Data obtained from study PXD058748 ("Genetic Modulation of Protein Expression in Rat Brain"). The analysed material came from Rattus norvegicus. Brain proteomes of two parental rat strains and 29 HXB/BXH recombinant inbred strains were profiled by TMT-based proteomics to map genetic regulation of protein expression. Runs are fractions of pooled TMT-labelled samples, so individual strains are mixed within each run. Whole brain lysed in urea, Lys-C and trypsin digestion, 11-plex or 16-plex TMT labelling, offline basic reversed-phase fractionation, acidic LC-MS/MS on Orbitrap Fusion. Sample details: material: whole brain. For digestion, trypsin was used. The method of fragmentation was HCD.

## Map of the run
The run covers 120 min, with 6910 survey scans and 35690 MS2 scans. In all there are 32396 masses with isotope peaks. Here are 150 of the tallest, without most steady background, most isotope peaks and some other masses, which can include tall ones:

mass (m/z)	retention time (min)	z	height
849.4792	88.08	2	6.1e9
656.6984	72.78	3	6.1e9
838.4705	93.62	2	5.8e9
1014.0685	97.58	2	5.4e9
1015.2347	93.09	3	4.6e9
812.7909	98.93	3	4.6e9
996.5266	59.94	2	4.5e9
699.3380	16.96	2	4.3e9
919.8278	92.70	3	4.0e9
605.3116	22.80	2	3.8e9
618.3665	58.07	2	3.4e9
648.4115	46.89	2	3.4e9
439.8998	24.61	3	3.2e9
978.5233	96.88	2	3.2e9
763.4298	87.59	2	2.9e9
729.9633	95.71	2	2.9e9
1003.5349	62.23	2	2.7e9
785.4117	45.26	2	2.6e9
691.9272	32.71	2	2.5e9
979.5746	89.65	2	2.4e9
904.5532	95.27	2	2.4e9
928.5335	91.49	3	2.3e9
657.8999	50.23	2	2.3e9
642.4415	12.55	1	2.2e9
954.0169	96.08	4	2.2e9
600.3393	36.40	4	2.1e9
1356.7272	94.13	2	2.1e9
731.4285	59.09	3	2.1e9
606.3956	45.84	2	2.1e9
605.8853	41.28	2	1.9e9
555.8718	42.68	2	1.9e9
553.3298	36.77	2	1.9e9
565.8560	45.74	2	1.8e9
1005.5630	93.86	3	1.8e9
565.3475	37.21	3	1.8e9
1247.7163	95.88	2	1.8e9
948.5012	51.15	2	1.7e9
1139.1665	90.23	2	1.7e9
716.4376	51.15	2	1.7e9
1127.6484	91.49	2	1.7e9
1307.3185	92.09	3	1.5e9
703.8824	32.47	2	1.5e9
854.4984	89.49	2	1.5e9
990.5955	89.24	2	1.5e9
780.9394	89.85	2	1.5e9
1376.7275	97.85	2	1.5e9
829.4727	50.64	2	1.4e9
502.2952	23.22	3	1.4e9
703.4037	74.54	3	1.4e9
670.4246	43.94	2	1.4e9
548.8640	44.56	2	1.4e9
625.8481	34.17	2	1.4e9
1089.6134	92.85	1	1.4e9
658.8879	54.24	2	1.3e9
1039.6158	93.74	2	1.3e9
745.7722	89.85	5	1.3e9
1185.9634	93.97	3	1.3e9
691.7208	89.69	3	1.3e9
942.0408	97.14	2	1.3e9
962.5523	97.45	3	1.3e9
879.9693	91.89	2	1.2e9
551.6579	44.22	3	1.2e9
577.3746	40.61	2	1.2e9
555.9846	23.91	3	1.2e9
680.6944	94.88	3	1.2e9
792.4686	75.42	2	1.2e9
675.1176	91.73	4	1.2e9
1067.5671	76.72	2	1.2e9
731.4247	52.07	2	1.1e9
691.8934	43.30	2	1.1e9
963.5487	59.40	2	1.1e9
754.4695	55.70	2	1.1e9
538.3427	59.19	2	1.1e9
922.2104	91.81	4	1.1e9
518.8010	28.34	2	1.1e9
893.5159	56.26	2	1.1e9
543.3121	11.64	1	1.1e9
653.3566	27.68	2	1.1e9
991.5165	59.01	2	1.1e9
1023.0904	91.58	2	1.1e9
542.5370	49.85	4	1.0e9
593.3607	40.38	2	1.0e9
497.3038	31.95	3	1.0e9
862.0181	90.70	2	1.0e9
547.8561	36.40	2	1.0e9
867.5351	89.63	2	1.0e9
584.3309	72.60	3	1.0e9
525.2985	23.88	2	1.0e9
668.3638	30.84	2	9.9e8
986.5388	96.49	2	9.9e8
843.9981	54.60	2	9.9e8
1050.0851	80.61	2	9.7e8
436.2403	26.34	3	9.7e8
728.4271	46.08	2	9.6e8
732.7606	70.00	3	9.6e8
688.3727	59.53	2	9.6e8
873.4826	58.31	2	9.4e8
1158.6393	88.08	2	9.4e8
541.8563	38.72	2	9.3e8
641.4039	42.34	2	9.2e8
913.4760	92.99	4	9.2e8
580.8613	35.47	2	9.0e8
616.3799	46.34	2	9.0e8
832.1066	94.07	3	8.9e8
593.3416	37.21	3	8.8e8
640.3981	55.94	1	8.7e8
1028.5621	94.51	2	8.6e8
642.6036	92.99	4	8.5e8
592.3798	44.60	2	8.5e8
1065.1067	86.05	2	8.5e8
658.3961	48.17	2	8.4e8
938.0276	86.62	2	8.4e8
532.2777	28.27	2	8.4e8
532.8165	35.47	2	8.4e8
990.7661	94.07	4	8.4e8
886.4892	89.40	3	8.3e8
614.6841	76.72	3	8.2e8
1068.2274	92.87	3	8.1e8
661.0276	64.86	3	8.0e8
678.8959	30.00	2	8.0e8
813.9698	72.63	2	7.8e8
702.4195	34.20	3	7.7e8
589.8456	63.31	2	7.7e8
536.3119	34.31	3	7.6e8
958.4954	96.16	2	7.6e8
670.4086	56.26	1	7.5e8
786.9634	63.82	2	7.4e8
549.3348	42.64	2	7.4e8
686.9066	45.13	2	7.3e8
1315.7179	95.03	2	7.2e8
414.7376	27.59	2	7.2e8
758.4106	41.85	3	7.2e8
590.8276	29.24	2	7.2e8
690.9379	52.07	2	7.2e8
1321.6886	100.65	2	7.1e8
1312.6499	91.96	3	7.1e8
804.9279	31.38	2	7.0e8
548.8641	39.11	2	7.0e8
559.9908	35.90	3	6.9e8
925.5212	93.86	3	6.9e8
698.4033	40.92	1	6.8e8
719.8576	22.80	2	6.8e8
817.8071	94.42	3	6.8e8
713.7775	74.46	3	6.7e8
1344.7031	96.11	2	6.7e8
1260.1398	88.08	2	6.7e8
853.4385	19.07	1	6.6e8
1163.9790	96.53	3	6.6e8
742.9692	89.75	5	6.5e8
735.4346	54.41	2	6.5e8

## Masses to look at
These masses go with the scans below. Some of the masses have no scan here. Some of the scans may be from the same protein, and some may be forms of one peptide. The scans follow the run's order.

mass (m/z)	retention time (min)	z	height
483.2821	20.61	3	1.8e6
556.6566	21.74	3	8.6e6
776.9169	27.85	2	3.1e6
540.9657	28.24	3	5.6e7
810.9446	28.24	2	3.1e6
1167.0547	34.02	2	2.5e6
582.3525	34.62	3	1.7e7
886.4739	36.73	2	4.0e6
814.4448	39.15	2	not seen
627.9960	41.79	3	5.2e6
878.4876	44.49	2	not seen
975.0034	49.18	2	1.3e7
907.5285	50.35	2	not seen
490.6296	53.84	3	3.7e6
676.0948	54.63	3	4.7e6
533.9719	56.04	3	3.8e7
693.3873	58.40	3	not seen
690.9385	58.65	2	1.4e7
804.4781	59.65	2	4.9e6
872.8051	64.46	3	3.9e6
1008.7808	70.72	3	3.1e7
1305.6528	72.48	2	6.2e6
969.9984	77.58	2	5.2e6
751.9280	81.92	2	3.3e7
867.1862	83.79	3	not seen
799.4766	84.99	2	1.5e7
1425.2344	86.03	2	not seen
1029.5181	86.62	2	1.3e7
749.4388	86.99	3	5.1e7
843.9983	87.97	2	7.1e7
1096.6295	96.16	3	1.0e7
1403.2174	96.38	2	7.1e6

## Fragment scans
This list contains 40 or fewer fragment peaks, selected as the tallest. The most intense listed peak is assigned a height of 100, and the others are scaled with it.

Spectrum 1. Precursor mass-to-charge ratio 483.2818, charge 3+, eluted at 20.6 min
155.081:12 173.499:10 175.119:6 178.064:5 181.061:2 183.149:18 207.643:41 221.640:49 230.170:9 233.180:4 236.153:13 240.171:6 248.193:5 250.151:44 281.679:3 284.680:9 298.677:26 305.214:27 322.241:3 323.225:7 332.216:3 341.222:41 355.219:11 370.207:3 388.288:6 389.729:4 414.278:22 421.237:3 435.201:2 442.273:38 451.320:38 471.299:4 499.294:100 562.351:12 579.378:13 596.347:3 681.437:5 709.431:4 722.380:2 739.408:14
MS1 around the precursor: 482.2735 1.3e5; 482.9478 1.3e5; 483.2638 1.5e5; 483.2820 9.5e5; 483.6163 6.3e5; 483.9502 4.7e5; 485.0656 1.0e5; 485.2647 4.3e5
Fragment ions: {"internal-GP": 155.08, "b1++": 221.64, "b2++": 250.15, "y2-NH3++": 281.68, "b3++": 298.68, "intact tag": 305.21, "b4++": 355.22, "y3++": 370.21, "a1": 414.28, "b1": 442.27, "y1": 451.32, "a2": 471.30, "b2": 499.29, "y2-NH3": 562.35, "y2": 579.38, "b3": 596.35, "a4": 681.44, "b4": 709.43, "y3-NH3": 722.38, "y3": 739.41}
Best hit: [TMTpro]-HGPIC[Carbamidomethyl]QK[TMTpro]
Assignment confidence: secure
From: Zinc finger C2HC domain-containing protein 1A (Zc2hc1a, A0A8I6AU51)

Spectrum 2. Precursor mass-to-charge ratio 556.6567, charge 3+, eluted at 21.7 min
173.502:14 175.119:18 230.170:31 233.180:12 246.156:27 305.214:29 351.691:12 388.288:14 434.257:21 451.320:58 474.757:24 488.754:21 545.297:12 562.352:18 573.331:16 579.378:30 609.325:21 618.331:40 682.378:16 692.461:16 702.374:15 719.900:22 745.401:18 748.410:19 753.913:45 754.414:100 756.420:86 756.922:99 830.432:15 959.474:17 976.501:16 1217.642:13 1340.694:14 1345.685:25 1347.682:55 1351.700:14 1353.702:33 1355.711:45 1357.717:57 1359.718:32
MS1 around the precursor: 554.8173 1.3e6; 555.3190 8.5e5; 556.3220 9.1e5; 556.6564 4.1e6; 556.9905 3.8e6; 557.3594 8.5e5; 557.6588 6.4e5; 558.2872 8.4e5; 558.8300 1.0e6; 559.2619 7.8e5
Fragment ions: {"intact tag": 305.21, "b3-NH3++": 351.69, "b1": 434.26, "y1": 451.32, "b5++": 488.75, "b6++": 545.30, "y2-NH3": 562.35, "b2-NH3": 573.33, "y2": 579.38, "b7++": 609.33, "y3": 692.46, "b3-NH3": 702.37, "b4-NH3": 830.43, "b5-NH3": 959.47, "b5": 976.50, "b7": 1217.64}
Best hit: [TMTpro]-EREQELQK[TMTpro]
Assignment confidence: secure
From: Spectrin alpha chain, erythrocytic 1 (Spta1, D4A678)

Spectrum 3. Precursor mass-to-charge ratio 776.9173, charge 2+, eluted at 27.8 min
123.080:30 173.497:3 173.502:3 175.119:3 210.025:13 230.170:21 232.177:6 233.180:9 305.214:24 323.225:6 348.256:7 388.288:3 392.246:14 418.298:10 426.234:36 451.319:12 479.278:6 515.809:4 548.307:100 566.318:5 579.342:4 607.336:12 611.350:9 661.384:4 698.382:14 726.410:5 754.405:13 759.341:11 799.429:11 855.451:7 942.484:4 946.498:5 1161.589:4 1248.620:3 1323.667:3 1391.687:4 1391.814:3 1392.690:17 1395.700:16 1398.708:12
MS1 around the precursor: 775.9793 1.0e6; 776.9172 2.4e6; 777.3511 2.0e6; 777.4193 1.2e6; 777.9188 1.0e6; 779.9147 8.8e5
Fragment ions: {"intact tag": 305.21, "b1": 392.25, "y1": 451.32, "b2": 479.28, "a3": 579.34, "b3": 607.34, "y2": 611.35, "y3": 698.38, "a4": 726.41, "b4": 754.41, "y4": 799.43, "b5": 855.45, "b6": 942.48, "y5": 946.50, "y7": 1161.59}
Best hit: [TMTpro]-SSQFTSC[Carbamidomethyl]K[TMTpro]
Assignment confidence: secure
From: Spondin-1 (Spon1, P35446)

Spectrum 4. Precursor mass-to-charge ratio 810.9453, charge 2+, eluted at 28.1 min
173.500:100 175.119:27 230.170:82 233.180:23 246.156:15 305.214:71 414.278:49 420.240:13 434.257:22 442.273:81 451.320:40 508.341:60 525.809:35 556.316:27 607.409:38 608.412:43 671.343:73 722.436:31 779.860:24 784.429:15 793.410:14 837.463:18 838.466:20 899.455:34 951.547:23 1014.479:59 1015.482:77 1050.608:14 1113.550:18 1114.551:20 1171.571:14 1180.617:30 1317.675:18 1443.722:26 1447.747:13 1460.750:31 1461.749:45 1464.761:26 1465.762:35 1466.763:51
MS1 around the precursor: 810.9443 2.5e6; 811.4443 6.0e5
Fragment ions: {"intact tag": 305.21, "a1": 414.28, "b1": 442.27, "y1": 451.32, "y2": 508.34, "b2": 556.32, "y3": 607.41, "b3": 671.34, "y4": 722.44, "b4": 784.43, "y5": 837.46, "b5": 899.46, "b6": 1014.48, "b7": 1113.55, "b7 isotope": 1114.55}
Best hit: [TMTpro]-HNDLDDVGK[TMTpro]
Assignment confidence: secure
From: Alanine--tRNA ligase, cytoplasmic (Aars1, P50475)

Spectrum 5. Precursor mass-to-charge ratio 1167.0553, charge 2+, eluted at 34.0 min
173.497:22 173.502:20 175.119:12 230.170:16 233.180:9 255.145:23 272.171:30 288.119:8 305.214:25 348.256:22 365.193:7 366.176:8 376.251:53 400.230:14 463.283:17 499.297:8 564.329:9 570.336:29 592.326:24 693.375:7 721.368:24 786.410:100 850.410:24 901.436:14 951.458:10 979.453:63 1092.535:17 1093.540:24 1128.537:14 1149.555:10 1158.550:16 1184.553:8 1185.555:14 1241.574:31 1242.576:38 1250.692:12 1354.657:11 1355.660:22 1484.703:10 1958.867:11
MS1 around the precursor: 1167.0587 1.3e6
Fragment ions: {"y1": 175.12, "y2-NH3": 255.15, "y2": 272.17, "internal-SEA": 288.12, "intact tag": 305.21, "a1": 348.26, "b1": 376.25, "y3": 400.23, "b2": 463.28, "y4": 499.30, "a3": 564.33, "y5": 570.34, "b3": 592.33, "a4": 693.38, "b4": 721.37, "y7": 786.41, "b5": 850.41, "y8": 901.44, "a6": 951.46, "b6": 979.45, "b7": 1092.54, "b8": 1149.56, "precursor-NH3++": 1158.55, "y11": 1184.55, "y12": 1241.57, "y12 isotope": 1242.58, "y13": 1354.66}
Best hit: [TMTpro]-ASEEEEIGGPEDSEAVQPR
Assignment confidence: secure
From: Nucleolar protein 3 (Nol3, Q62881)

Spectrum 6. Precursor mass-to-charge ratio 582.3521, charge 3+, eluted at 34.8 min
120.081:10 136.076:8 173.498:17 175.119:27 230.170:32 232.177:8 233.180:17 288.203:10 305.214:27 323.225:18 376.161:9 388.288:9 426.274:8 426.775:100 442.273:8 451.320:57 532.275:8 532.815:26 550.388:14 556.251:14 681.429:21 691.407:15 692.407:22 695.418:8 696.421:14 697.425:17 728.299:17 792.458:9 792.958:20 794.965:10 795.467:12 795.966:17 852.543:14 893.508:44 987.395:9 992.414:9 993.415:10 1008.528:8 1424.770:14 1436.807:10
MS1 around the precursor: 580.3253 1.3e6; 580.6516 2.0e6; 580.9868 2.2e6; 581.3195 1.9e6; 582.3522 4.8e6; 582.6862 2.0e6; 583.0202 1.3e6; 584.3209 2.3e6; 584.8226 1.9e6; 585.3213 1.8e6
Fragment ions: {"intact tag": 305.21, "b2++": 426.78, "y1": 451.32, "b4++": 532.82, "y2": 550.39, "y3": 681.43, "b2": 852.54, "y5": 893.51, "y6": 1008.53}
Best hit: [TMTpro]-K[TMTpro]DPDMVK[TMTpro]
Assignment confidence: secure
From: Alanine--tRNA ligase, cytoplasmic (Aars1, P50475)

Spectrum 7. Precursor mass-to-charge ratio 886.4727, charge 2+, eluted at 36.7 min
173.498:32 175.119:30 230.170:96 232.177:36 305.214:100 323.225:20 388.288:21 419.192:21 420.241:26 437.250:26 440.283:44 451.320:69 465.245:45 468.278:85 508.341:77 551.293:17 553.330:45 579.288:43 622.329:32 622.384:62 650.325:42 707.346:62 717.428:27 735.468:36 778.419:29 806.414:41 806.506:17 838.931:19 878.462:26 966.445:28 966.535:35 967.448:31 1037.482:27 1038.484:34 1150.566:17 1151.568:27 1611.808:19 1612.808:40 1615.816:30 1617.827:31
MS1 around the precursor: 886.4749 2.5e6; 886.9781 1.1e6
Fragment ions: {"intact tag": 305.21, "a1": 437.25, "y1": 451.32, "b1": 465.25, "y2": 508.34, "a2": 551.29, "b2": 579.29, "a3": 622.33, "y3": 622.38, "b3": 650.33, "b4": 707.35, "y4": 735.47, "a5": 778.42, "b5": 806.41, "y5": 806.51, "b6": 966.45, "y6": 966.54, "b6 isotope": 967.45, "b7": 1037.48, "b7 isotope": 1038.48, "b8": 1150.57}
Best hit: [TMTpro]-C[Carbamidomethyl]NAGVC[Carbamidomethyl]ALNGK[TMTpro]
Assignment confidence: secure
From: Influenza virus NS1A binding protein (Predicted), isoform CRA_b (Ivns1abp, A6ICS0)

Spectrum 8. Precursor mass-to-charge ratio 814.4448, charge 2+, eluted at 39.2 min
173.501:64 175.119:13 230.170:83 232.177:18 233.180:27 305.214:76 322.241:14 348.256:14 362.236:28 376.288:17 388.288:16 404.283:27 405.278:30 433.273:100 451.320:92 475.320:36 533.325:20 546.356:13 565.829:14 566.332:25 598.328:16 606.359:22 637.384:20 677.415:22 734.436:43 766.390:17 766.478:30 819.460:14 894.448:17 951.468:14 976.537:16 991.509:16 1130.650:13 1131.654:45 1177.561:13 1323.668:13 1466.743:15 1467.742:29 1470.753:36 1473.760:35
Fragment ions: {"intact tag": 305.21, "b1": 362.24, "y1": 451.32, "b2": 475.32, "b3": 606.36, "y3": 677.42, "y4": 734.44, "b4": 766.39, "b5": 894.45, "b6": 951.47, "b8": 1177.56}
Best hit: [TMTpro]-GLMC[Carbamidomethyl]QGPEK[TMTpro]
Assignment confidence: secure
From: Leucine-rich repeat transmembrane protein FLRT1 (Flrt1, D4AC39)

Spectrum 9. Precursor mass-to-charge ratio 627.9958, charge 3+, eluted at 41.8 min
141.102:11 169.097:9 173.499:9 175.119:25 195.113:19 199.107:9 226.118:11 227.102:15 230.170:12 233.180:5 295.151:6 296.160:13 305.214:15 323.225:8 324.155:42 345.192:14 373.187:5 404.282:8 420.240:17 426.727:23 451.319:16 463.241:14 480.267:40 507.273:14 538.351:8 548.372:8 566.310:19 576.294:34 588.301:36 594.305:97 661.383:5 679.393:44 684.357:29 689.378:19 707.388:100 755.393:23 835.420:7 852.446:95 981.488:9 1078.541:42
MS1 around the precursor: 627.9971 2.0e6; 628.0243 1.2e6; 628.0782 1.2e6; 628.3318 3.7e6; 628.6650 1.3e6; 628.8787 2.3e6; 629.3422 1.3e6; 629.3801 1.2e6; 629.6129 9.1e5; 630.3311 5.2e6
Fragment ions: {"internal-PA-CO": 141.10, "internal-PA": 169.10, "y1": 175.12, "internal-PP": 195.11, "internal-PE-CO": 199.11, "internal-PAG": 226.12, "internal-PE": 227.10, "y2-NH3": 295.15, "intact tag": 305.21, "internal-PPE": 324.16, "internal-PAGF": 373.19, "b1": 420.24, "y8++": 426.73, "y4-NH3": 463.24, "y4": 480.27, "b2": 507.27, "a3": 566.31, "b3-H2O": 576.29, "y11++": 588.30, "b3": 594.31, "a4": 679.39, "y6": 684.36, "b4-H2O": 689.38, "b4": 707.39, "y7": 755.39, "y8-NH3": 835.42, "y8": 852.45, "y9": 981.49, "y10": 1078.54}
Best hit: [TMTpro]-DSSLPPEPAGFPAHR
Assignment confidence: secure
From: peptidylprolyl isomerase (Fkbp15, A0A8I6A7U0)

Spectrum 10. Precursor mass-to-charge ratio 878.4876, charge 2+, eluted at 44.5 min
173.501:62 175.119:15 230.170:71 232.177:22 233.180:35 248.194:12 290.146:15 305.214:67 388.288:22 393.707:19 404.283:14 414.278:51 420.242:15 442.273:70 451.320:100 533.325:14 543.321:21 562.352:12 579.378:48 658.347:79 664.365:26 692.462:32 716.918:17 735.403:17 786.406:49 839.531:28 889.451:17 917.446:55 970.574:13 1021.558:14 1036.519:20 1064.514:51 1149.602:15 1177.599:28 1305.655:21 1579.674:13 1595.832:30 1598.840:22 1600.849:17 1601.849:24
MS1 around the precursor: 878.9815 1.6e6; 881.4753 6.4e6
Fragment ions: {"intact tag": 305.21, "b4++": 393.71, "a1": 414.28, "b1": 442.27, "y1": 451.32, "b2": 543.32, "y2-NH3": 562.35, "y2": 579.38, "b3": 658.35, "y3": 692.46, "b4": 786.41, "y4": 839.53, "a5": 889.45, "b5": 917.45, "y5": 970.57, "a6": 1036.52, "b6": 1064.51, "a7": 1149.60, "b7": 1177.60, "b8": 1305.66}
Best hit: [TMTpro]-HTDQMFLQK[TMTpro]
Assignment confidence: secure
From: Protein phosphatase 1F (Ppm1f, Q9WVR7)

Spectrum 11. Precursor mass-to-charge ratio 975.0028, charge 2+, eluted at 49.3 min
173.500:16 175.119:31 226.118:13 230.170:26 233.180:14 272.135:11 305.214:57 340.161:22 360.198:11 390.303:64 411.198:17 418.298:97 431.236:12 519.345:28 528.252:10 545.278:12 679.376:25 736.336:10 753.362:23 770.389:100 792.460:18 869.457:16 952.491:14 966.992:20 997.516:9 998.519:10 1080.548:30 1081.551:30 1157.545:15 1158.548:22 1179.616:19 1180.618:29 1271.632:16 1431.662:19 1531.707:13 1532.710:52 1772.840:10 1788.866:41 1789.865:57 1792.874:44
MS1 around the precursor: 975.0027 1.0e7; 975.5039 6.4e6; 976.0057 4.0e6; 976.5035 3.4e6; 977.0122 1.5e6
Fragment ions: {"y1": 175.12, "internal-PQ": 226.12, "y2-NH3": 272.14, "intact tag": 305.21, "internal-PQN": 340.16, "y3": 360.20, "a1": 390.30, "internal-PQNA": 411.20, "b1": 418.30, "y4": 431.24, "b2": 519.35, "y5-NH3": 528.25, "y5": 545.28, "b3": 679.38, "y7-NH3": 753.36, "y7": 770.39, "b4": 792.46, "y8": 869.46, "b5": 952.49, "y9": 997.52, "y9 isotope": 998.52, "b6": 1080.55, "b6 isotope": 1081.55, "y10": 1157.55, "b7": 1179.62, "y13": 1531.71}
Best hit: [TMTpro]-ITC[Carbamidomethyl]LC[Carbamidomethyl]QVPQNAANR
Assignment confidence: secure
From: Alanine--tRNA ligase, cytoplasmic (Aars1, P50475)

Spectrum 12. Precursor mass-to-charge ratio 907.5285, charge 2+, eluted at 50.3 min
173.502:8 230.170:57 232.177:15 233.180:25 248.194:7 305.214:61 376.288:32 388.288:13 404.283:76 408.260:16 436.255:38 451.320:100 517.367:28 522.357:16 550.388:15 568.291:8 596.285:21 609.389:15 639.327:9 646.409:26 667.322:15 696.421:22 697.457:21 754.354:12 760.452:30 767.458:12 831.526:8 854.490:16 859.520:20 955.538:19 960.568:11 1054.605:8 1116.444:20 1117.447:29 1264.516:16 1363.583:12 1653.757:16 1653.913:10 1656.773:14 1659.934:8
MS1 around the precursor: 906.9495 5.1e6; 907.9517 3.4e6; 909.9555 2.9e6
Fragment ions: {"intact tag": 305.21, "a1": 376.29, "b1": 404.28, "y1": 451.32, "b2": 517.37, "y2": 522.36, "y3": 609.39, "b3": 646.41, "y4": 696.42, "b4": 760.45, "y5": 767.46, "a5": 831.53, "y6": 854.49, "b5": 859.52, "y7": 955.54, "b6": 960.57, "y8": 1054.61}
Best hit: [TMTpro]-VIENVTSASSAK[TMTpro]
Assignment confidence: secure
From: Zinc finger protein 638 (Zfp638, A0ABK0LYF2)
Likely also present: [TMTpro]-MC[Carbamidomethyl]ASSC[Carbamidomethyl]DFVK[TMTpro]/2 at m/z 906.95, with y2 550.39, b2 596.29, b3 667.32, y3 697.46, b4 754.35, b7 1116.44

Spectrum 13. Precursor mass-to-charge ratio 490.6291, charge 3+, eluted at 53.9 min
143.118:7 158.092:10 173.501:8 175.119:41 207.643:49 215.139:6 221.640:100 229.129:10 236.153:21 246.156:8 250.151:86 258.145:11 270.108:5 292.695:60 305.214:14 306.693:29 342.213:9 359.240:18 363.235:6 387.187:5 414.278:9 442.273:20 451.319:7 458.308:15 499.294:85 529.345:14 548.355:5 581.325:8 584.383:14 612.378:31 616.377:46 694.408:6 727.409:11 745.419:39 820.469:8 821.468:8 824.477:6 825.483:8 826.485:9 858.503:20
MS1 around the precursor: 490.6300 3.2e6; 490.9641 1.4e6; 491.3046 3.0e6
Fragment ions: {"y1-NH3": 158.09, "y1": 175.12, "b1++": 221.64, "y2-NH3": 229.13, "y2": 246.16, "b2++": 250.15, "internal-SAV": 258.15, "intact tag": 305.21, "b3++": 306.69, "y3-NH3": 342.21, "y3": 359.24, "b4++": 363.24, "internal-ESAV": 387.19, "a1": 414.28, "b1": 442.27, "y4": 458.31, "b2": 499.29, "y5": 529.35, "a3": 584.38, "b3": 612.38, "y6": 616.38, "y7-H2O": 727.41, "y7": 745.42, "y8": 858.50}
Best hit: [TMTpro]-HGLLESAVLAR
Assignment confidence: secure
From: Spectrin alpha chain, erythrocytic 1 (Spta1, D4A678)

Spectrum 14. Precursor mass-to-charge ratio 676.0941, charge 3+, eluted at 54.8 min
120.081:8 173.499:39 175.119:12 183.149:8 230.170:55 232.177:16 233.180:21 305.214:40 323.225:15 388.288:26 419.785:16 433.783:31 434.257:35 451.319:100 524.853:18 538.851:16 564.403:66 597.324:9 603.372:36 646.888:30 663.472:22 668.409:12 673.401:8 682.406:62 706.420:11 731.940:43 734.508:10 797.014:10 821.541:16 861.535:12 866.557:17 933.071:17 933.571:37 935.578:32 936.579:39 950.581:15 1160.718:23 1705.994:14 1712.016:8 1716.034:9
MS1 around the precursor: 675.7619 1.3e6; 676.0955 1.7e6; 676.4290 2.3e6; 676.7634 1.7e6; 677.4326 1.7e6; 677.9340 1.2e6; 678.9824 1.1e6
Fragment ions: {"intact tag": 305.21, "b2++": 433.78, "b1": 434.26, "y1": 451.32, "b4++": 538.85, "y2": 564.40, "internal-PIESAV": 597.32, "b5++": 603.37, "b6++": 646.89, "y3": 663.47, "b7-H2O++": 673.40, "b7++": 682.41, "b8++": 731.94, "y4": 734.51, "y9++": 797.01, "y5": 821.54, "b2": 866.56, "y6": 950.58, "y8": 1160.72}
Best hit: [TMTpro]-EK[TMTpro]PIESAVIK[TMTpro]
Assignment confidence: secure
From: Zinc finger protein 638 (Zfp638, A0ABK0LYF2)

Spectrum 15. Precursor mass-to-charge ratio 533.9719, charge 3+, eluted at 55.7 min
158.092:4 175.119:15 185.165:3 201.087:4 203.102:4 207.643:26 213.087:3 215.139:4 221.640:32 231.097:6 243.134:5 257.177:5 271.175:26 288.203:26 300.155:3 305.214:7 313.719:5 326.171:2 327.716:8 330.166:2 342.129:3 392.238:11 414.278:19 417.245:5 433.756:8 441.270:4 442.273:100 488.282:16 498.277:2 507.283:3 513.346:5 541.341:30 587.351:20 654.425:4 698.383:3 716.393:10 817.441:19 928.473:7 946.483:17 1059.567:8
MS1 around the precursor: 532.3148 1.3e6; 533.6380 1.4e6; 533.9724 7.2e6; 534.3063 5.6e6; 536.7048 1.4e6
Fragment ions: {"y1-NH3": 158.09, "y1": 175.12, "internal-AE": 201.09, "internal-ET-CO": 203.10, "internal-ET-H2O": 213.09, "internal-LE-CO": 215.14, "b1++": 221.64, "internal-ET": 231.10, "internal-LE": 243.13, "b2++": 271.18, "y2": 288.20, "internal-EVA": 300.16, "intact tag": 305.21, "b3++": 327.72, "internal-TEV": 330.17, "b4++": 392.24, "a1": 414.28, "y3": 417.25, "b5-H2O++": 433.76, "b1": 442.27, "y4": 488.28, "b6-H2O++": 498.28, "b6++": 507.28, "a2": 513.35, "b2": 541.34, "y5": 587.35, "b3": 654.43, "y6-H2O": 698.38, "y6": 716.39, "y7": 817.44, "y8-H2O": 928.47, "y8": 946.48, "y9": 1059.57}
Best hit: [TMTpro]-HVLETEVAELR
Assignment confidence: secure
From: Lamin B2 (Lmnb2, A0A8I5ZMS1)

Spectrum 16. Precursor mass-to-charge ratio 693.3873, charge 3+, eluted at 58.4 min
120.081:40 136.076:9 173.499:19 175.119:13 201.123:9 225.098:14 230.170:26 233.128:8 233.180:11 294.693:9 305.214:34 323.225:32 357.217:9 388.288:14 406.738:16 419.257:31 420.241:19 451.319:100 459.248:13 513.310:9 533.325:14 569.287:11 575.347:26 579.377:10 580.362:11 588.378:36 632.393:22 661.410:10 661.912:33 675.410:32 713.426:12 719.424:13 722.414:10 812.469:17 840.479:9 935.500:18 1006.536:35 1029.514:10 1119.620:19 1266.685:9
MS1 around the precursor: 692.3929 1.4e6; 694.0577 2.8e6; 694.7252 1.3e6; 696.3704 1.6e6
Fragment ions: {"immonium F": 120.08, "internal-HS": 225.10, "y2++": 294.69, "intact tag": 305.21, "y4++": 406.74, "b1": 420.24, "y1": 451.32, "b2": 533.33, "y2": 588.38, "b3": 632.39, "y3": 675.41, "b4": 719.42, "y4": 812.47, "b6": 935.50, "b7": 1006.54, "b8": 1119.62, "b9": 1266.69}
Best hit: [TMTpro]-DLVSSEALFHSHK[TMTpro]
Assignment confidence: secure
From: Spectrin alpha chain, erythrocytic 1 (Spta1, D4A678)

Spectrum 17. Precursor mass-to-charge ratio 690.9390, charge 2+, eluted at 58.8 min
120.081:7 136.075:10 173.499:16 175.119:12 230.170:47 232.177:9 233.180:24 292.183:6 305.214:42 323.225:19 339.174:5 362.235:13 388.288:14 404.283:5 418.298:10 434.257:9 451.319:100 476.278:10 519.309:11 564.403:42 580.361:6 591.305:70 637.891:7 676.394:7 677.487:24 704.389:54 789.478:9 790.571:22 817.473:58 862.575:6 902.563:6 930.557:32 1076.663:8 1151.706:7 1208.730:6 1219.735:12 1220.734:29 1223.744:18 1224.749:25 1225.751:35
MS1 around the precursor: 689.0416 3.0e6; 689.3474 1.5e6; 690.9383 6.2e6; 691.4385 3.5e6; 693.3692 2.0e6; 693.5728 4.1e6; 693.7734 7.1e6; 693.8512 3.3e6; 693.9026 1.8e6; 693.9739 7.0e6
Fragment ions: {"intact tag": 305.21, "b1": 362.24, "y1": 451.32, "b2": 476.28, "y2": 564.40, "b3": 591.31, "a4": 676.39, "y3": 677.49, "b4": 704.39, "a5": 789.48, "y4": 790.57, "b5": 817.47, "a6": 902.56, "b6": 930.56}
Best hit: [TMTpro]-GNDLLLK[TMTpro]
Assignment confidence: secure
From: Phosphatidylserine lipase ABHD16A (Abhd16a, Q6MG55)

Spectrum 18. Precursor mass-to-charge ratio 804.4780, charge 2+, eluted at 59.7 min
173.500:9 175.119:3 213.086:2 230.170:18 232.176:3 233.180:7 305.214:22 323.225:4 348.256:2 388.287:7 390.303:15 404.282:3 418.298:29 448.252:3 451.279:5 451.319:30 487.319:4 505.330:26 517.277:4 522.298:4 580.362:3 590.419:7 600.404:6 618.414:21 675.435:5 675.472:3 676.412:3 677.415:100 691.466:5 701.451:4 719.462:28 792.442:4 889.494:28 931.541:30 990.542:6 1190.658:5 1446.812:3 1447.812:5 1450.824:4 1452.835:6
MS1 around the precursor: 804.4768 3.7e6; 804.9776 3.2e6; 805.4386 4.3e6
Fragment ions: {"internal-PD": 213.09, "intact tag": 305.21, "a1": 390.30, "b1": 418.30, "y1": 451.32, "b2-H2O": 487.32, "b2": 505.33, "y2": 580.36, "a3": 590.42, "b3-H2O": 600.40, "b3": 618.41, "y3": 677.42, "a4": 691.47, "b4-H2O": 701.45, "b4": 719.46, "y4": 792.44, "y5": 889.49, "b6": 931.54, "y6": 990.54, "y8": 1190.66}
Best hit: [TMTpro]-LSLTPDPEK[TMTpro]
Assignment confidence: secure
From: peptidylprolyl isomerase (Fkbp15, A0A8I6A7U0)

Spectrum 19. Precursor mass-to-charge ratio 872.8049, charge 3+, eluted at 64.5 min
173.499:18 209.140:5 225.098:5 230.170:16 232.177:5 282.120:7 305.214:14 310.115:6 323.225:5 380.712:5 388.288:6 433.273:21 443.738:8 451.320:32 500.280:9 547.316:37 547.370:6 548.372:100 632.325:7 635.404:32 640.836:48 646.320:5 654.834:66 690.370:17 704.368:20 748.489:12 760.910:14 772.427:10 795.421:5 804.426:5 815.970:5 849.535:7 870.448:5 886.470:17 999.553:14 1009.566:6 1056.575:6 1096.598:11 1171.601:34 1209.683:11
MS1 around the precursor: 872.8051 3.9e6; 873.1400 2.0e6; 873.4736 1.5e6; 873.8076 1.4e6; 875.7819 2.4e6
Fragment ions: {"intact tag": 305.21, "internal-GDH": 310.12, "b1": 433.27, "y1": 451.32, "b2": 547.32, "y2": 548.37, "y3": 635.40, "b9-NH3++": 646.32, "b9++": 654.83, "b10++": 704.37, "y4": 748.49, "b11++": 760.91, "b4": 772.43, "b12-H2O++": 795.42, "b12++": 804.43, "y5": 849.54, "b5": 886.47, "b6": 999.55, "y6": 1009.57, "b7": 1056.58, "y7": 1096.60, "b8": 1171.60, "y8": 1209.68}
Best hit: [TMTpro]-QNPQNIGDHVLSC[Carbamidomethyl]TLSPK[TMTpro]
Assignment confidence: secure
From: Zinc finger protein 638 (Zfp638, A0ABK0LYF2)

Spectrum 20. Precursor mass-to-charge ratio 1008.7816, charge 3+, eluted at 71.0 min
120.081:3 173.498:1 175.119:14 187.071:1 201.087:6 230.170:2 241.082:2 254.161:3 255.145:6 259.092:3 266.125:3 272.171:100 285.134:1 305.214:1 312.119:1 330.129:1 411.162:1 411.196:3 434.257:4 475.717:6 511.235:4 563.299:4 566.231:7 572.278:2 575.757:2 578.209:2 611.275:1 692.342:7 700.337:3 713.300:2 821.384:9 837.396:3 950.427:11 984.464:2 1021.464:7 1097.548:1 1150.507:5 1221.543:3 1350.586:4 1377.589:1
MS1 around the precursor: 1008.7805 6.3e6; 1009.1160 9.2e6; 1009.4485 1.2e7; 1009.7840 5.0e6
Fragment ions: {"immonium F": 120.08, "y1": 175.12, "internal-GE": 187.07, "internal-EA": 201.09, "internal-EE-H2O": 241.08, "y2-H2O": 254.16, "y2-NH3": 255.15, "internal-EE": 259.09, "internal-HQ": 266.13, "y2": 272.17, "internal-FH": 285.13, "intact tag": 305.21, "internal-EEA-H2O": 312.12, "internal-EEA": 330.13, "b1": 434.26, "b2": 563.30, "y5": 572.28, "b3": 692.34, "y6": 700.34, "b4": 821.38, "y7": 837.40, "b5": 950.43, "y8": 984.46, "b6": 1021.46, "y9": 1097.55, "b7": 1150.51, "b8": 1221.54, "b9": 1350.59}
Best hit: [TMTpro]-EEEEEAEAEFGEEDLFHQQGDPR
Assignment confidence: secure
From: Lamin B2 (Lmnb2, A0A8I5ZMS1)

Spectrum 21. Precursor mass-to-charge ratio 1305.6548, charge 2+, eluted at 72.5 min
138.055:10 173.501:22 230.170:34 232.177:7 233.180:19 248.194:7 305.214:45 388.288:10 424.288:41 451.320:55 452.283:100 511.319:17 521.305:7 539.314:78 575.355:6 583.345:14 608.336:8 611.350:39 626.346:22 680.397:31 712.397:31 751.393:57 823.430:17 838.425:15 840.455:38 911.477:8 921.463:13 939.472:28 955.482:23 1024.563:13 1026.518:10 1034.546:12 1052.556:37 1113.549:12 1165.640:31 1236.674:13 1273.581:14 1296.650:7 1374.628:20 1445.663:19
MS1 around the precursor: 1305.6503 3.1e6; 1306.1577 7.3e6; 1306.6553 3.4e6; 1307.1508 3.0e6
Fragment ions: {"intact tag": 305.21, "a1": 424.29, "y1": 451.32, "b1": 452.28, "a2": 511.32, "b2-H2O": 521.31, "b2": 539.31, "y2": 611.35, "y3": 712.40, "b4": 751.39, "y4-NH3": 823.43, "b5": 838.43, "y4": 840.46, "a6": 911.48, "b6-H2O": 921.46, "b6": 939.47, "y5": 955.48, "a7": 1024.56, "y6": 1026.52, "b7-H2O": 1034.55, "b7": 1052.56, "y7": 1113.55, "b8": 1165.64, "b9": 1236.67, "y8": 1273.58, "precursor-H2O++": 1296.65, "y9": 1374.63, "y10": 1445.66}
Best hit: [TMTpro]-FSPDSTLLATC[Carbamidomethyl]SADQTC[Carbamidomethyl]K[TMTpro]
Assignment confidence: secure
From: Target of rapamycin complex subunit LST8 (Mlst8, Q9Z2K5)

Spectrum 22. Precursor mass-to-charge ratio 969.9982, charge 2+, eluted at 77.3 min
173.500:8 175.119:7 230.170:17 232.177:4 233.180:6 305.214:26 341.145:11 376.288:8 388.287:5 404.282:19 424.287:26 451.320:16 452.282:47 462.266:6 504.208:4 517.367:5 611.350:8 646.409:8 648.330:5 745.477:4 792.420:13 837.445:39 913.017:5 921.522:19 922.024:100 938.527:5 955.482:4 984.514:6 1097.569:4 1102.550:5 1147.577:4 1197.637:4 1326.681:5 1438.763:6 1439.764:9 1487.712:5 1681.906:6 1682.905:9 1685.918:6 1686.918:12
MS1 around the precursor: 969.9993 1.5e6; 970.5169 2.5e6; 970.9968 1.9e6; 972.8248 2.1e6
Fragment ions: {"intact tag": 305.21, "internal-PQD": 341.15, "a1": 424.29, "y1": 451.32, "b1": 452.28, "internal-PQDY": 504.21, "y2": 611.35, "b4": 792.42, "y4": 837.45, "b5": 955.48, "y5": 984.51, "b6": 1102.55, "y6": 1147.58, "y9": 1487.71}
Best hit: [TMTpro]-FPQDYFPEC[Carbamidomethyl]K[TMTpro]
Assignment confidence: secure
From: Inositol polyphosphate-5-phosphatase A (Inpp5a, D3ZZX1)

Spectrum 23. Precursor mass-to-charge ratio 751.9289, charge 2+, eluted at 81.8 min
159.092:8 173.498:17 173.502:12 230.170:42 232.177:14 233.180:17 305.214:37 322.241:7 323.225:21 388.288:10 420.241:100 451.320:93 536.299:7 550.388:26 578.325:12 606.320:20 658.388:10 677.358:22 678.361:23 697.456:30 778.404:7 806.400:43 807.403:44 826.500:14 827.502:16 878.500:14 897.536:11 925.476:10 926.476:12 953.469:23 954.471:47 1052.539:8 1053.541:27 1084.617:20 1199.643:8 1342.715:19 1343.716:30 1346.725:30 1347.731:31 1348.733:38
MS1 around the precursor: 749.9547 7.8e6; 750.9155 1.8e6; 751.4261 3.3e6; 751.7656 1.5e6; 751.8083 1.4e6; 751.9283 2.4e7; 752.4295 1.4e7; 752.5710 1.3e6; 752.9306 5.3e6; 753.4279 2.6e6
Fragment ions: {"immonium W": 159.09, "intact tag": 305.21, "b1": 420.24, "y1": 451.32, "y2": 550.39, "a2": 578.33, "b2": 606.32, "b3": 677.36, "y3": 697.46, "a4": 778.40, "b4": 806.40, "b4 isotope": 807.40, "y4": 826.50, "y5": 897.54, "a5": 925.48, "a5 isotope": 926.48, "b5": 953.47, "b6": 1052.54}
Best hit: [TMTpro]-DWAEFVK[TMTpro]
Assignment confidence: secure
From: Dynein axonemal light chain 1 (Dnal1, A0A096MJZ0)

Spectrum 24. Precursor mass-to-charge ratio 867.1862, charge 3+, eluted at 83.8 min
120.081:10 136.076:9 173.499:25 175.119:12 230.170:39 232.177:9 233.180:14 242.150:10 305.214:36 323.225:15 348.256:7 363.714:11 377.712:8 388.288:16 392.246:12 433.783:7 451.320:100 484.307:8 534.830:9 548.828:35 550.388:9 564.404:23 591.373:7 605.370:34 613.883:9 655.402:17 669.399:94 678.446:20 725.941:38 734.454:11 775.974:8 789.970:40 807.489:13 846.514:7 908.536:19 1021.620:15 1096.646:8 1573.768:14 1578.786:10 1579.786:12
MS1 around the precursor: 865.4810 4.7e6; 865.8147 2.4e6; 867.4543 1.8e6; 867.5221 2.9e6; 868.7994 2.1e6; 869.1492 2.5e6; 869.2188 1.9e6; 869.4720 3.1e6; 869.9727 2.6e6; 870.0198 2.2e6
Fragment ions: {"internal-LQ": 242.15, "intact tag": 305.21, "b2++": 433.78, "y1": 451.32, "b3++": 484.31, "b4++": 548.83, "y2": 564.40, "b5++": 605.37, "b6++": 669.40, "y3": 678.45, "b7++": 725.94, "b8++": 789.97, "y4": 807.49, "b9++": 846.51, "y5": 908.54, "y6": 1021.62, "b4": 1096.65}
Best hit: [TMTpro]-K[TMTpro]ETELQLQLTENLK[TMTpro]
Assignment confidence: secure
From: peptidylprolyl isomerase (Fkbp15, A0A8I6A7U0)

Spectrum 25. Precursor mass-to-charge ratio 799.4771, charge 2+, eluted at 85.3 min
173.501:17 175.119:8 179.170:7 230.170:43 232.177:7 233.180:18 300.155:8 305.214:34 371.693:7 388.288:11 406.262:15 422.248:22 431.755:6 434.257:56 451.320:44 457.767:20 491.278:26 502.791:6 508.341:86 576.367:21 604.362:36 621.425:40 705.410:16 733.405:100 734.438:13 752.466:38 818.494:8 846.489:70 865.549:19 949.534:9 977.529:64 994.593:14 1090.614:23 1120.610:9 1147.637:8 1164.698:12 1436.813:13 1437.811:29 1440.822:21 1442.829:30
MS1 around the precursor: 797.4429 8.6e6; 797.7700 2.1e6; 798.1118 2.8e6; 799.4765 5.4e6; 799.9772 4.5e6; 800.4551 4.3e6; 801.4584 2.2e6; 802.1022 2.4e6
Fragment ions: {"internal-GLE": 300.16, "intact tag": 305.21, "a1": 406.26, "b1": 434.26, "y1": 451.32, "b2": 491.28, "y2": 508.34, "a3": 576.37, "b3": 604.36, "y3": 621.43, "a4": 705.41, "b4": 733.41, "y4": 752.47, "a5": 818.49, "b5": 846.49, "y5": 865.55, "a6": 949.53, "b6": 977.53, "y6": 994.59, "b7": 1090.61, "b8": 1147.64, "y8": 1164.70}
Best hit: [TMTpro]-EGLEIMIGK[TMTpro]
Assignment confidence: secure
From: Ubiquitin carboxyl-terminal hydrolase CYLD (Cyld, Q66H62)

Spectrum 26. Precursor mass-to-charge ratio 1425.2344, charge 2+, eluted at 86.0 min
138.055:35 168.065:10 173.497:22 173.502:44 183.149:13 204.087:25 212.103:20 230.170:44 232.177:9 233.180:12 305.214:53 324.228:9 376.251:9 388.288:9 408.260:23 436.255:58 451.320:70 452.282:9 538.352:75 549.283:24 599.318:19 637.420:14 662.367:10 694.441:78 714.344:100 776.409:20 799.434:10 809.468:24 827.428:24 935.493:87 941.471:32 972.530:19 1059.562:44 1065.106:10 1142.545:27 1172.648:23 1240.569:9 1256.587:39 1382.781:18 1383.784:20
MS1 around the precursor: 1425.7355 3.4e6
Fragment ions: {"internal-NP": 212.10, "intact tag": 305.21, "internal-PII": 324.23, "a1": 408.26, "b1": 436.26, "y1": 451.32, "y2": 538.35, "b2": 599.32, "y3": 637.42, "y4": 694.44, "b3": 714.34, "a4": 799.43, "y5": 809.47, "b4": 827.43, "b5": 941.47, "y6": 972.53, "y7": 1059.56, "b7": 1142.55, "y8": 1172.65, "b8": 1256.59, "y10": 1382.78, "y10 isotope": 1383.78}
Best hit: [TMTpro]-MYDLNSNNPNPIISYDGVSK[TMTpro]
Assignment confidence: secure
From: Target of rapamycin complex subunit LST8 (Mlst8, Q9Z2K5)

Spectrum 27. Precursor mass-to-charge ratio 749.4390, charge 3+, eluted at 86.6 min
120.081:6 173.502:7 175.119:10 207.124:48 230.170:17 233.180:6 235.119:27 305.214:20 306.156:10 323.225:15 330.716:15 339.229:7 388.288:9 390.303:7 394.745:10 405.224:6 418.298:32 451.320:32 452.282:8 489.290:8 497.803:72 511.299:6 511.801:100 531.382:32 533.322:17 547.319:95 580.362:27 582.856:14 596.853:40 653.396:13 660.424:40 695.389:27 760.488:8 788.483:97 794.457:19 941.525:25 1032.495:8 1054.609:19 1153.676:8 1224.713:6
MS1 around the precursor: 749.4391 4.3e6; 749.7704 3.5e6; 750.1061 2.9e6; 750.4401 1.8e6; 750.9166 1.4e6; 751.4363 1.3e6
Fragment ions: {"immonium F": 120.08, "internal-PH-CO": 207.12, "internal-PH": 235.12, "intact tag": 305.21, "internal-PHA": 306.16, "a1": 390.30, "internal-PHAV": 405.22, "b1": 418.30, "y1": 451.32, "b6++": 511.80, "b2": 531.38, "b7++": 547.32, "y2": 580.36, "b8++": 596.85, "b9++": 653.40, "b3": 660.42, "y3": 695.39, "a4": 760.49, "b4": 788.48, "y4": 794.46, "y5": 941.53, "y6": 1054.61, "y7": 1153.68, "y8": 1224.71}
Best hit: [TMTpro]-ILEQPHAVLFVDEK[TMTpro]
Assignment confidence: secure
From: Ubiquitin carboxyl-terminal hydrolase CYLD (Cyld, Q66H62)

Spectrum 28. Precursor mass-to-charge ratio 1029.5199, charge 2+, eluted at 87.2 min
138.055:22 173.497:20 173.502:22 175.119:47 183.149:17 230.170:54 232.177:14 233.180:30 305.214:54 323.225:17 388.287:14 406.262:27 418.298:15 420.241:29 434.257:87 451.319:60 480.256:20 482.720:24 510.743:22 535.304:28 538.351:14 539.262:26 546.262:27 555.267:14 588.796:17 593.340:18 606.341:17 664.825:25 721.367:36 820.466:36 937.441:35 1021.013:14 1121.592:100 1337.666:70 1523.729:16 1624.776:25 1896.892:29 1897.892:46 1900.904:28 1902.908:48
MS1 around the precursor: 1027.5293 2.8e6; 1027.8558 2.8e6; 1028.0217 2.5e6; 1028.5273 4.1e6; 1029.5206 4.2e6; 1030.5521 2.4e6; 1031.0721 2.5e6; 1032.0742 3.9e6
Fragment ions: {"y1": 175.12, "intact tag": 305.21, "a1": 406.26, "b1": 434.26, "y4": 480.26, "b2": 535.30, "y5": 593.34, "b3": 606.34, "b4": 721.37, "y7": 820.47, "b6": 937.44, "precursor-NH3++": 1021.01, "y10": 1121.59, "y12": 1337.67, "y14": 1523.73, "y15": 1624.78}
Best hit: [TMTpro]-ETADTDTAEQVIASFR
Assignment confidence: secure
From: Actinin alpha 2 (Actn2, A0A8I6ARF4)

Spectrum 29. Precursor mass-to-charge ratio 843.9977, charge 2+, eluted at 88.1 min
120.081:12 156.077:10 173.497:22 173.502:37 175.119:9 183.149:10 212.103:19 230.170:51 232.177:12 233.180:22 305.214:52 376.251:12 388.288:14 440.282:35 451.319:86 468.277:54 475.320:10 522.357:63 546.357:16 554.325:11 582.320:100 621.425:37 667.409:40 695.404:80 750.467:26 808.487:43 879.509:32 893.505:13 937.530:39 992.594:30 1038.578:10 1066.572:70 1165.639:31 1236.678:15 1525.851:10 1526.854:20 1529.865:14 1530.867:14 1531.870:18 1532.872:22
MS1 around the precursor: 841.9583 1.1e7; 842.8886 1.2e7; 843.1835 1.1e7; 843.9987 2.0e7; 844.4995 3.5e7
Fragment ions: {"intact tag": 305.21, "a1": 440.28, "y1": 451.32, "b1": 468.28, "y2": 522.36, "a2": 554.33, "b2": 582.32, "y3": 621.43, "a3": 667.41, "b3": 695.40, "y4": 750.47, "b4": 808.49, "y5": 879.51, "b5": 937.53, "y6": 992.59, "a6": 1038.58, "b6": 1066.57, "b7": 1165.64, "b8": 1236.68}
Best hit: [TMTpro]-YNILEEVAK[TMTpro]
Assignment confidence: secure
From: Nitric oxide synthase 1 (Nos1, P29476)

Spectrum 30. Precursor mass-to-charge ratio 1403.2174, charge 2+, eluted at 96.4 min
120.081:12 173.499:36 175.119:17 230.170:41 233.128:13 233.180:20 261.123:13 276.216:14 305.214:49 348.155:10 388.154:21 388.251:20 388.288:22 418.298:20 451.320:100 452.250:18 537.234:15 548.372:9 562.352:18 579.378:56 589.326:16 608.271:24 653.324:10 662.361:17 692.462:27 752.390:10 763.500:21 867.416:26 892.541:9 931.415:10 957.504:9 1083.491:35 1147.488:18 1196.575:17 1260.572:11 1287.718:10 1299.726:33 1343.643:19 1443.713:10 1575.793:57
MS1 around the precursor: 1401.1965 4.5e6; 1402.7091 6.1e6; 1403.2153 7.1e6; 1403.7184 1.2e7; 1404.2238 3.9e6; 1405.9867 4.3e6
Fragment ions: {"immonium F": 120.08, "intact tag": 305.21, "internal-FEA": 348.16, "y1": 451.32, "b1": 452.25, "internal-PYFE": 537.23, "y2-NH3": 562.35, "y2": 579.38, "b3-CH4SO": 589.33, "internal-PYFEA": 608.27, "b3": 653.32, "y3": 692.46, "b4-CH4SO": 752.39, "y4": 763.50, "b5-CH4SO": 867.42, "y5": 892.54, "b5": 931.42, "b7-CH4SO": 1083.49, "b7": 1147.49, "b8-CH4SO": 1196.58, "b8": 1260.57, "y8": 1299.73, "b9-CH4SO": 1343.64}
Best hit: [TMTpro]-M[Oxidation]SNYDTDLFVPYFEAIQK[TMTpro]
Assignment confidence: secure
From: Alanine--tRNA ligase, cytoplasmic (Aars1, P50475)

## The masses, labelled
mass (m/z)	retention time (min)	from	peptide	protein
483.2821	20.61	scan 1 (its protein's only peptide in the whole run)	[TMTpro]-HGPIC[Carbamidomethyl]QK[TMTpro]	Zc2hc1a (rests on one peptide)
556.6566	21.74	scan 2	[TMTpro]-EREQELQK[TMTpro]	Spta1
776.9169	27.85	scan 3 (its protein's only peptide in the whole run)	[TMTpro]-SSQFTSC[Carbamidomethyl]K[TMTpro]	Spon1 (rests on one peptide)
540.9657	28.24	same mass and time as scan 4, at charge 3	[TMTpro]-HNDLDDVGK[TMTpro]	Aars1
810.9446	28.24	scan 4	[TMTpro]-HNDLDDVGK[TMTpro]	Aars1
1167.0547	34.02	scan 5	[TMTpro]-ASEEEEIGGPEDSEAVQPR	Nol3
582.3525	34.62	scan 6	[TMTpro]-K[TMTpro]DPDMVK[TMTpro]	Aars1
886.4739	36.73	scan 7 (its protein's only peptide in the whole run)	[TMTpro]-C[Carbamidomethyl]NAGVC[Carbamidomethyl]ALNGK[TMTpro]	Ivns1abp (rests on one peptide)
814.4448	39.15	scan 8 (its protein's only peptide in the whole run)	[TMTpro]-GLMC[Carbamidomethyl]QGPEK[TMTpro]	Flrt1 (rests on one peptide)
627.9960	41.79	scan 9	[TMTpro]-DSSLPPEPAGFPAHR	Fkbp15
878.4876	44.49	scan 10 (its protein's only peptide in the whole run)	[TMTpro]-HTDQMFLQK[TMTpro]	Ppm1f (rests on one peptide)
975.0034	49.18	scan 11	[TMTpro]-ITC[Carbamidomethyl]LC[Carbamidomethyl]QVPQNAANR	Aars1
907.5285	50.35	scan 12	[TMTpro]-VIENVTSASSAK[TMTpro]	Zfp638
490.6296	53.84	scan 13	[TMTpro]-HGLLESAVLAR	Spta1
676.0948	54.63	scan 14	[TMTpro]-EK[TMTpro]PIESAVIK[TMTpro]	Zfp638
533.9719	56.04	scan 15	[TMTpro]-HVLETEVAELR	Lmnb2
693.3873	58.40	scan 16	[TMTpro]-DLVSSEALFHSHK[TMTpro]	Spta1
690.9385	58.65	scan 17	[TMTpro]-GNDLLLK[TMTpro]	Abhd16a
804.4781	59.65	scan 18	[TMTpro]-LSLTPDPEK[TMTpro]	Fkbp15
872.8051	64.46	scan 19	[TMTpro]-QNPQNIGDHVLSC[Carbamidomethyl]TLSPK[TMTpro]	Zfp638
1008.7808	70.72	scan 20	[TMTpro]-EEEEEAEAEFGEEDLFHQQGDPR	Lmnb2
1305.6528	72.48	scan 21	[TMTpro]-FSPDSTLLATC[Carbamidomethyl]SADQTC[Carbamidomethyl]K[TMTpro]	Mlst8
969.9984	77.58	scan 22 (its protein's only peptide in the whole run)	[TMTpro]-FPQDYFPEC[Carbamidomethyl]K[TMTpro]	Inpp5a (rests on one peptide)
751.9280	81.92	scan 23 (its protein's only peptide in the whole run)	[TMTpro]-DWAEFVK[TMTpro]	Dnal1 (rests on one peptide)
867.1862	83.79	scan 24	[TMTpro]-K[TMTpro]ETELQLQLTENLK[TMTpro]	Fkbp15
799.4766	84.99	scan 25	[TMTpro]-EGLEIMIGK[TMTpro]	Cyld
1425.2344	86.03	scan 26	[TMTpro]-MYDLNSNNPNPIISYDGVSK[TMTpro]	Mlst8
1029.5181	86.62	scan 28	[TMTpro]-ETADTDTAEQVIASFR	Actn2
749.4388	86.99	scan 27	[TMTpro]-ILEQPHAVLFVDEK[TMTpro]	Cyld
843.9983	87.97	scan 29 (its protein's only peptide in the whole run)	[TMTpro]-YNILEEVAK[TMTpro]	Nos1 (rests on one peptide)
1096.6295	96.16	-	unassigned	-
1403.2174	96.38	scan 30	[TMTpro]-M[Oxidation]SNYDTDLFVPYFEAIQK[TMTpro]	Aars1

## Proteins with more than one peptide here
- Scans 2, 13 and 16: 3 peptides of Spectrin alpha chain, erythrocytic 1 (Spta1, D4A678). These scans cover residues 293-305, 727-737 and 2136-2143 of its 2415 residues.
- Scans 4, 6, 11 and 30: 4 peptides of Alanine--tRNA ligase, cytoplasmic (Aars1, P50475). These scans cover residues 82-90, 255-272, 366-372 and 899-912 of its 968 residues.
- Scans 9, 18 and 24: 3 peptides of peptidylprolyl isomerase (Fkbp15, A0A8I6A7U0). These scans cover residues 665-678, 1019-1033 and 1093-1101 of its 1215 residues.
- Scans 12, 14 and 19: 3 peptides of Zinc finger protein 638 (Zfp638, A0ABK0LYF2). These scans cover residues 878-889, 1157-1174 and 1441-1450 of its 2017 residues.
- Scans 15 and 20: 2 peptides of Lamin B2 (Lmnb2, A0A8I5ZMS1). These scans cover residues 167-177 and 554-576 of its 585 residues.
- Scans 21 and 26: 2 peptides of Target of rapamycin complex subunit LST8 (Mlst8, Q9Z2K5). These scans cover residues 67-86 and 228-245 of its 326 residues.
- Scans 25 and 27: 2 peptides of Ubiquitin carboxyl-terminal hydrolase CYLD (Cyld, Q66H62). These scans cover residues 74-87 and 579-587 of its 953 residues.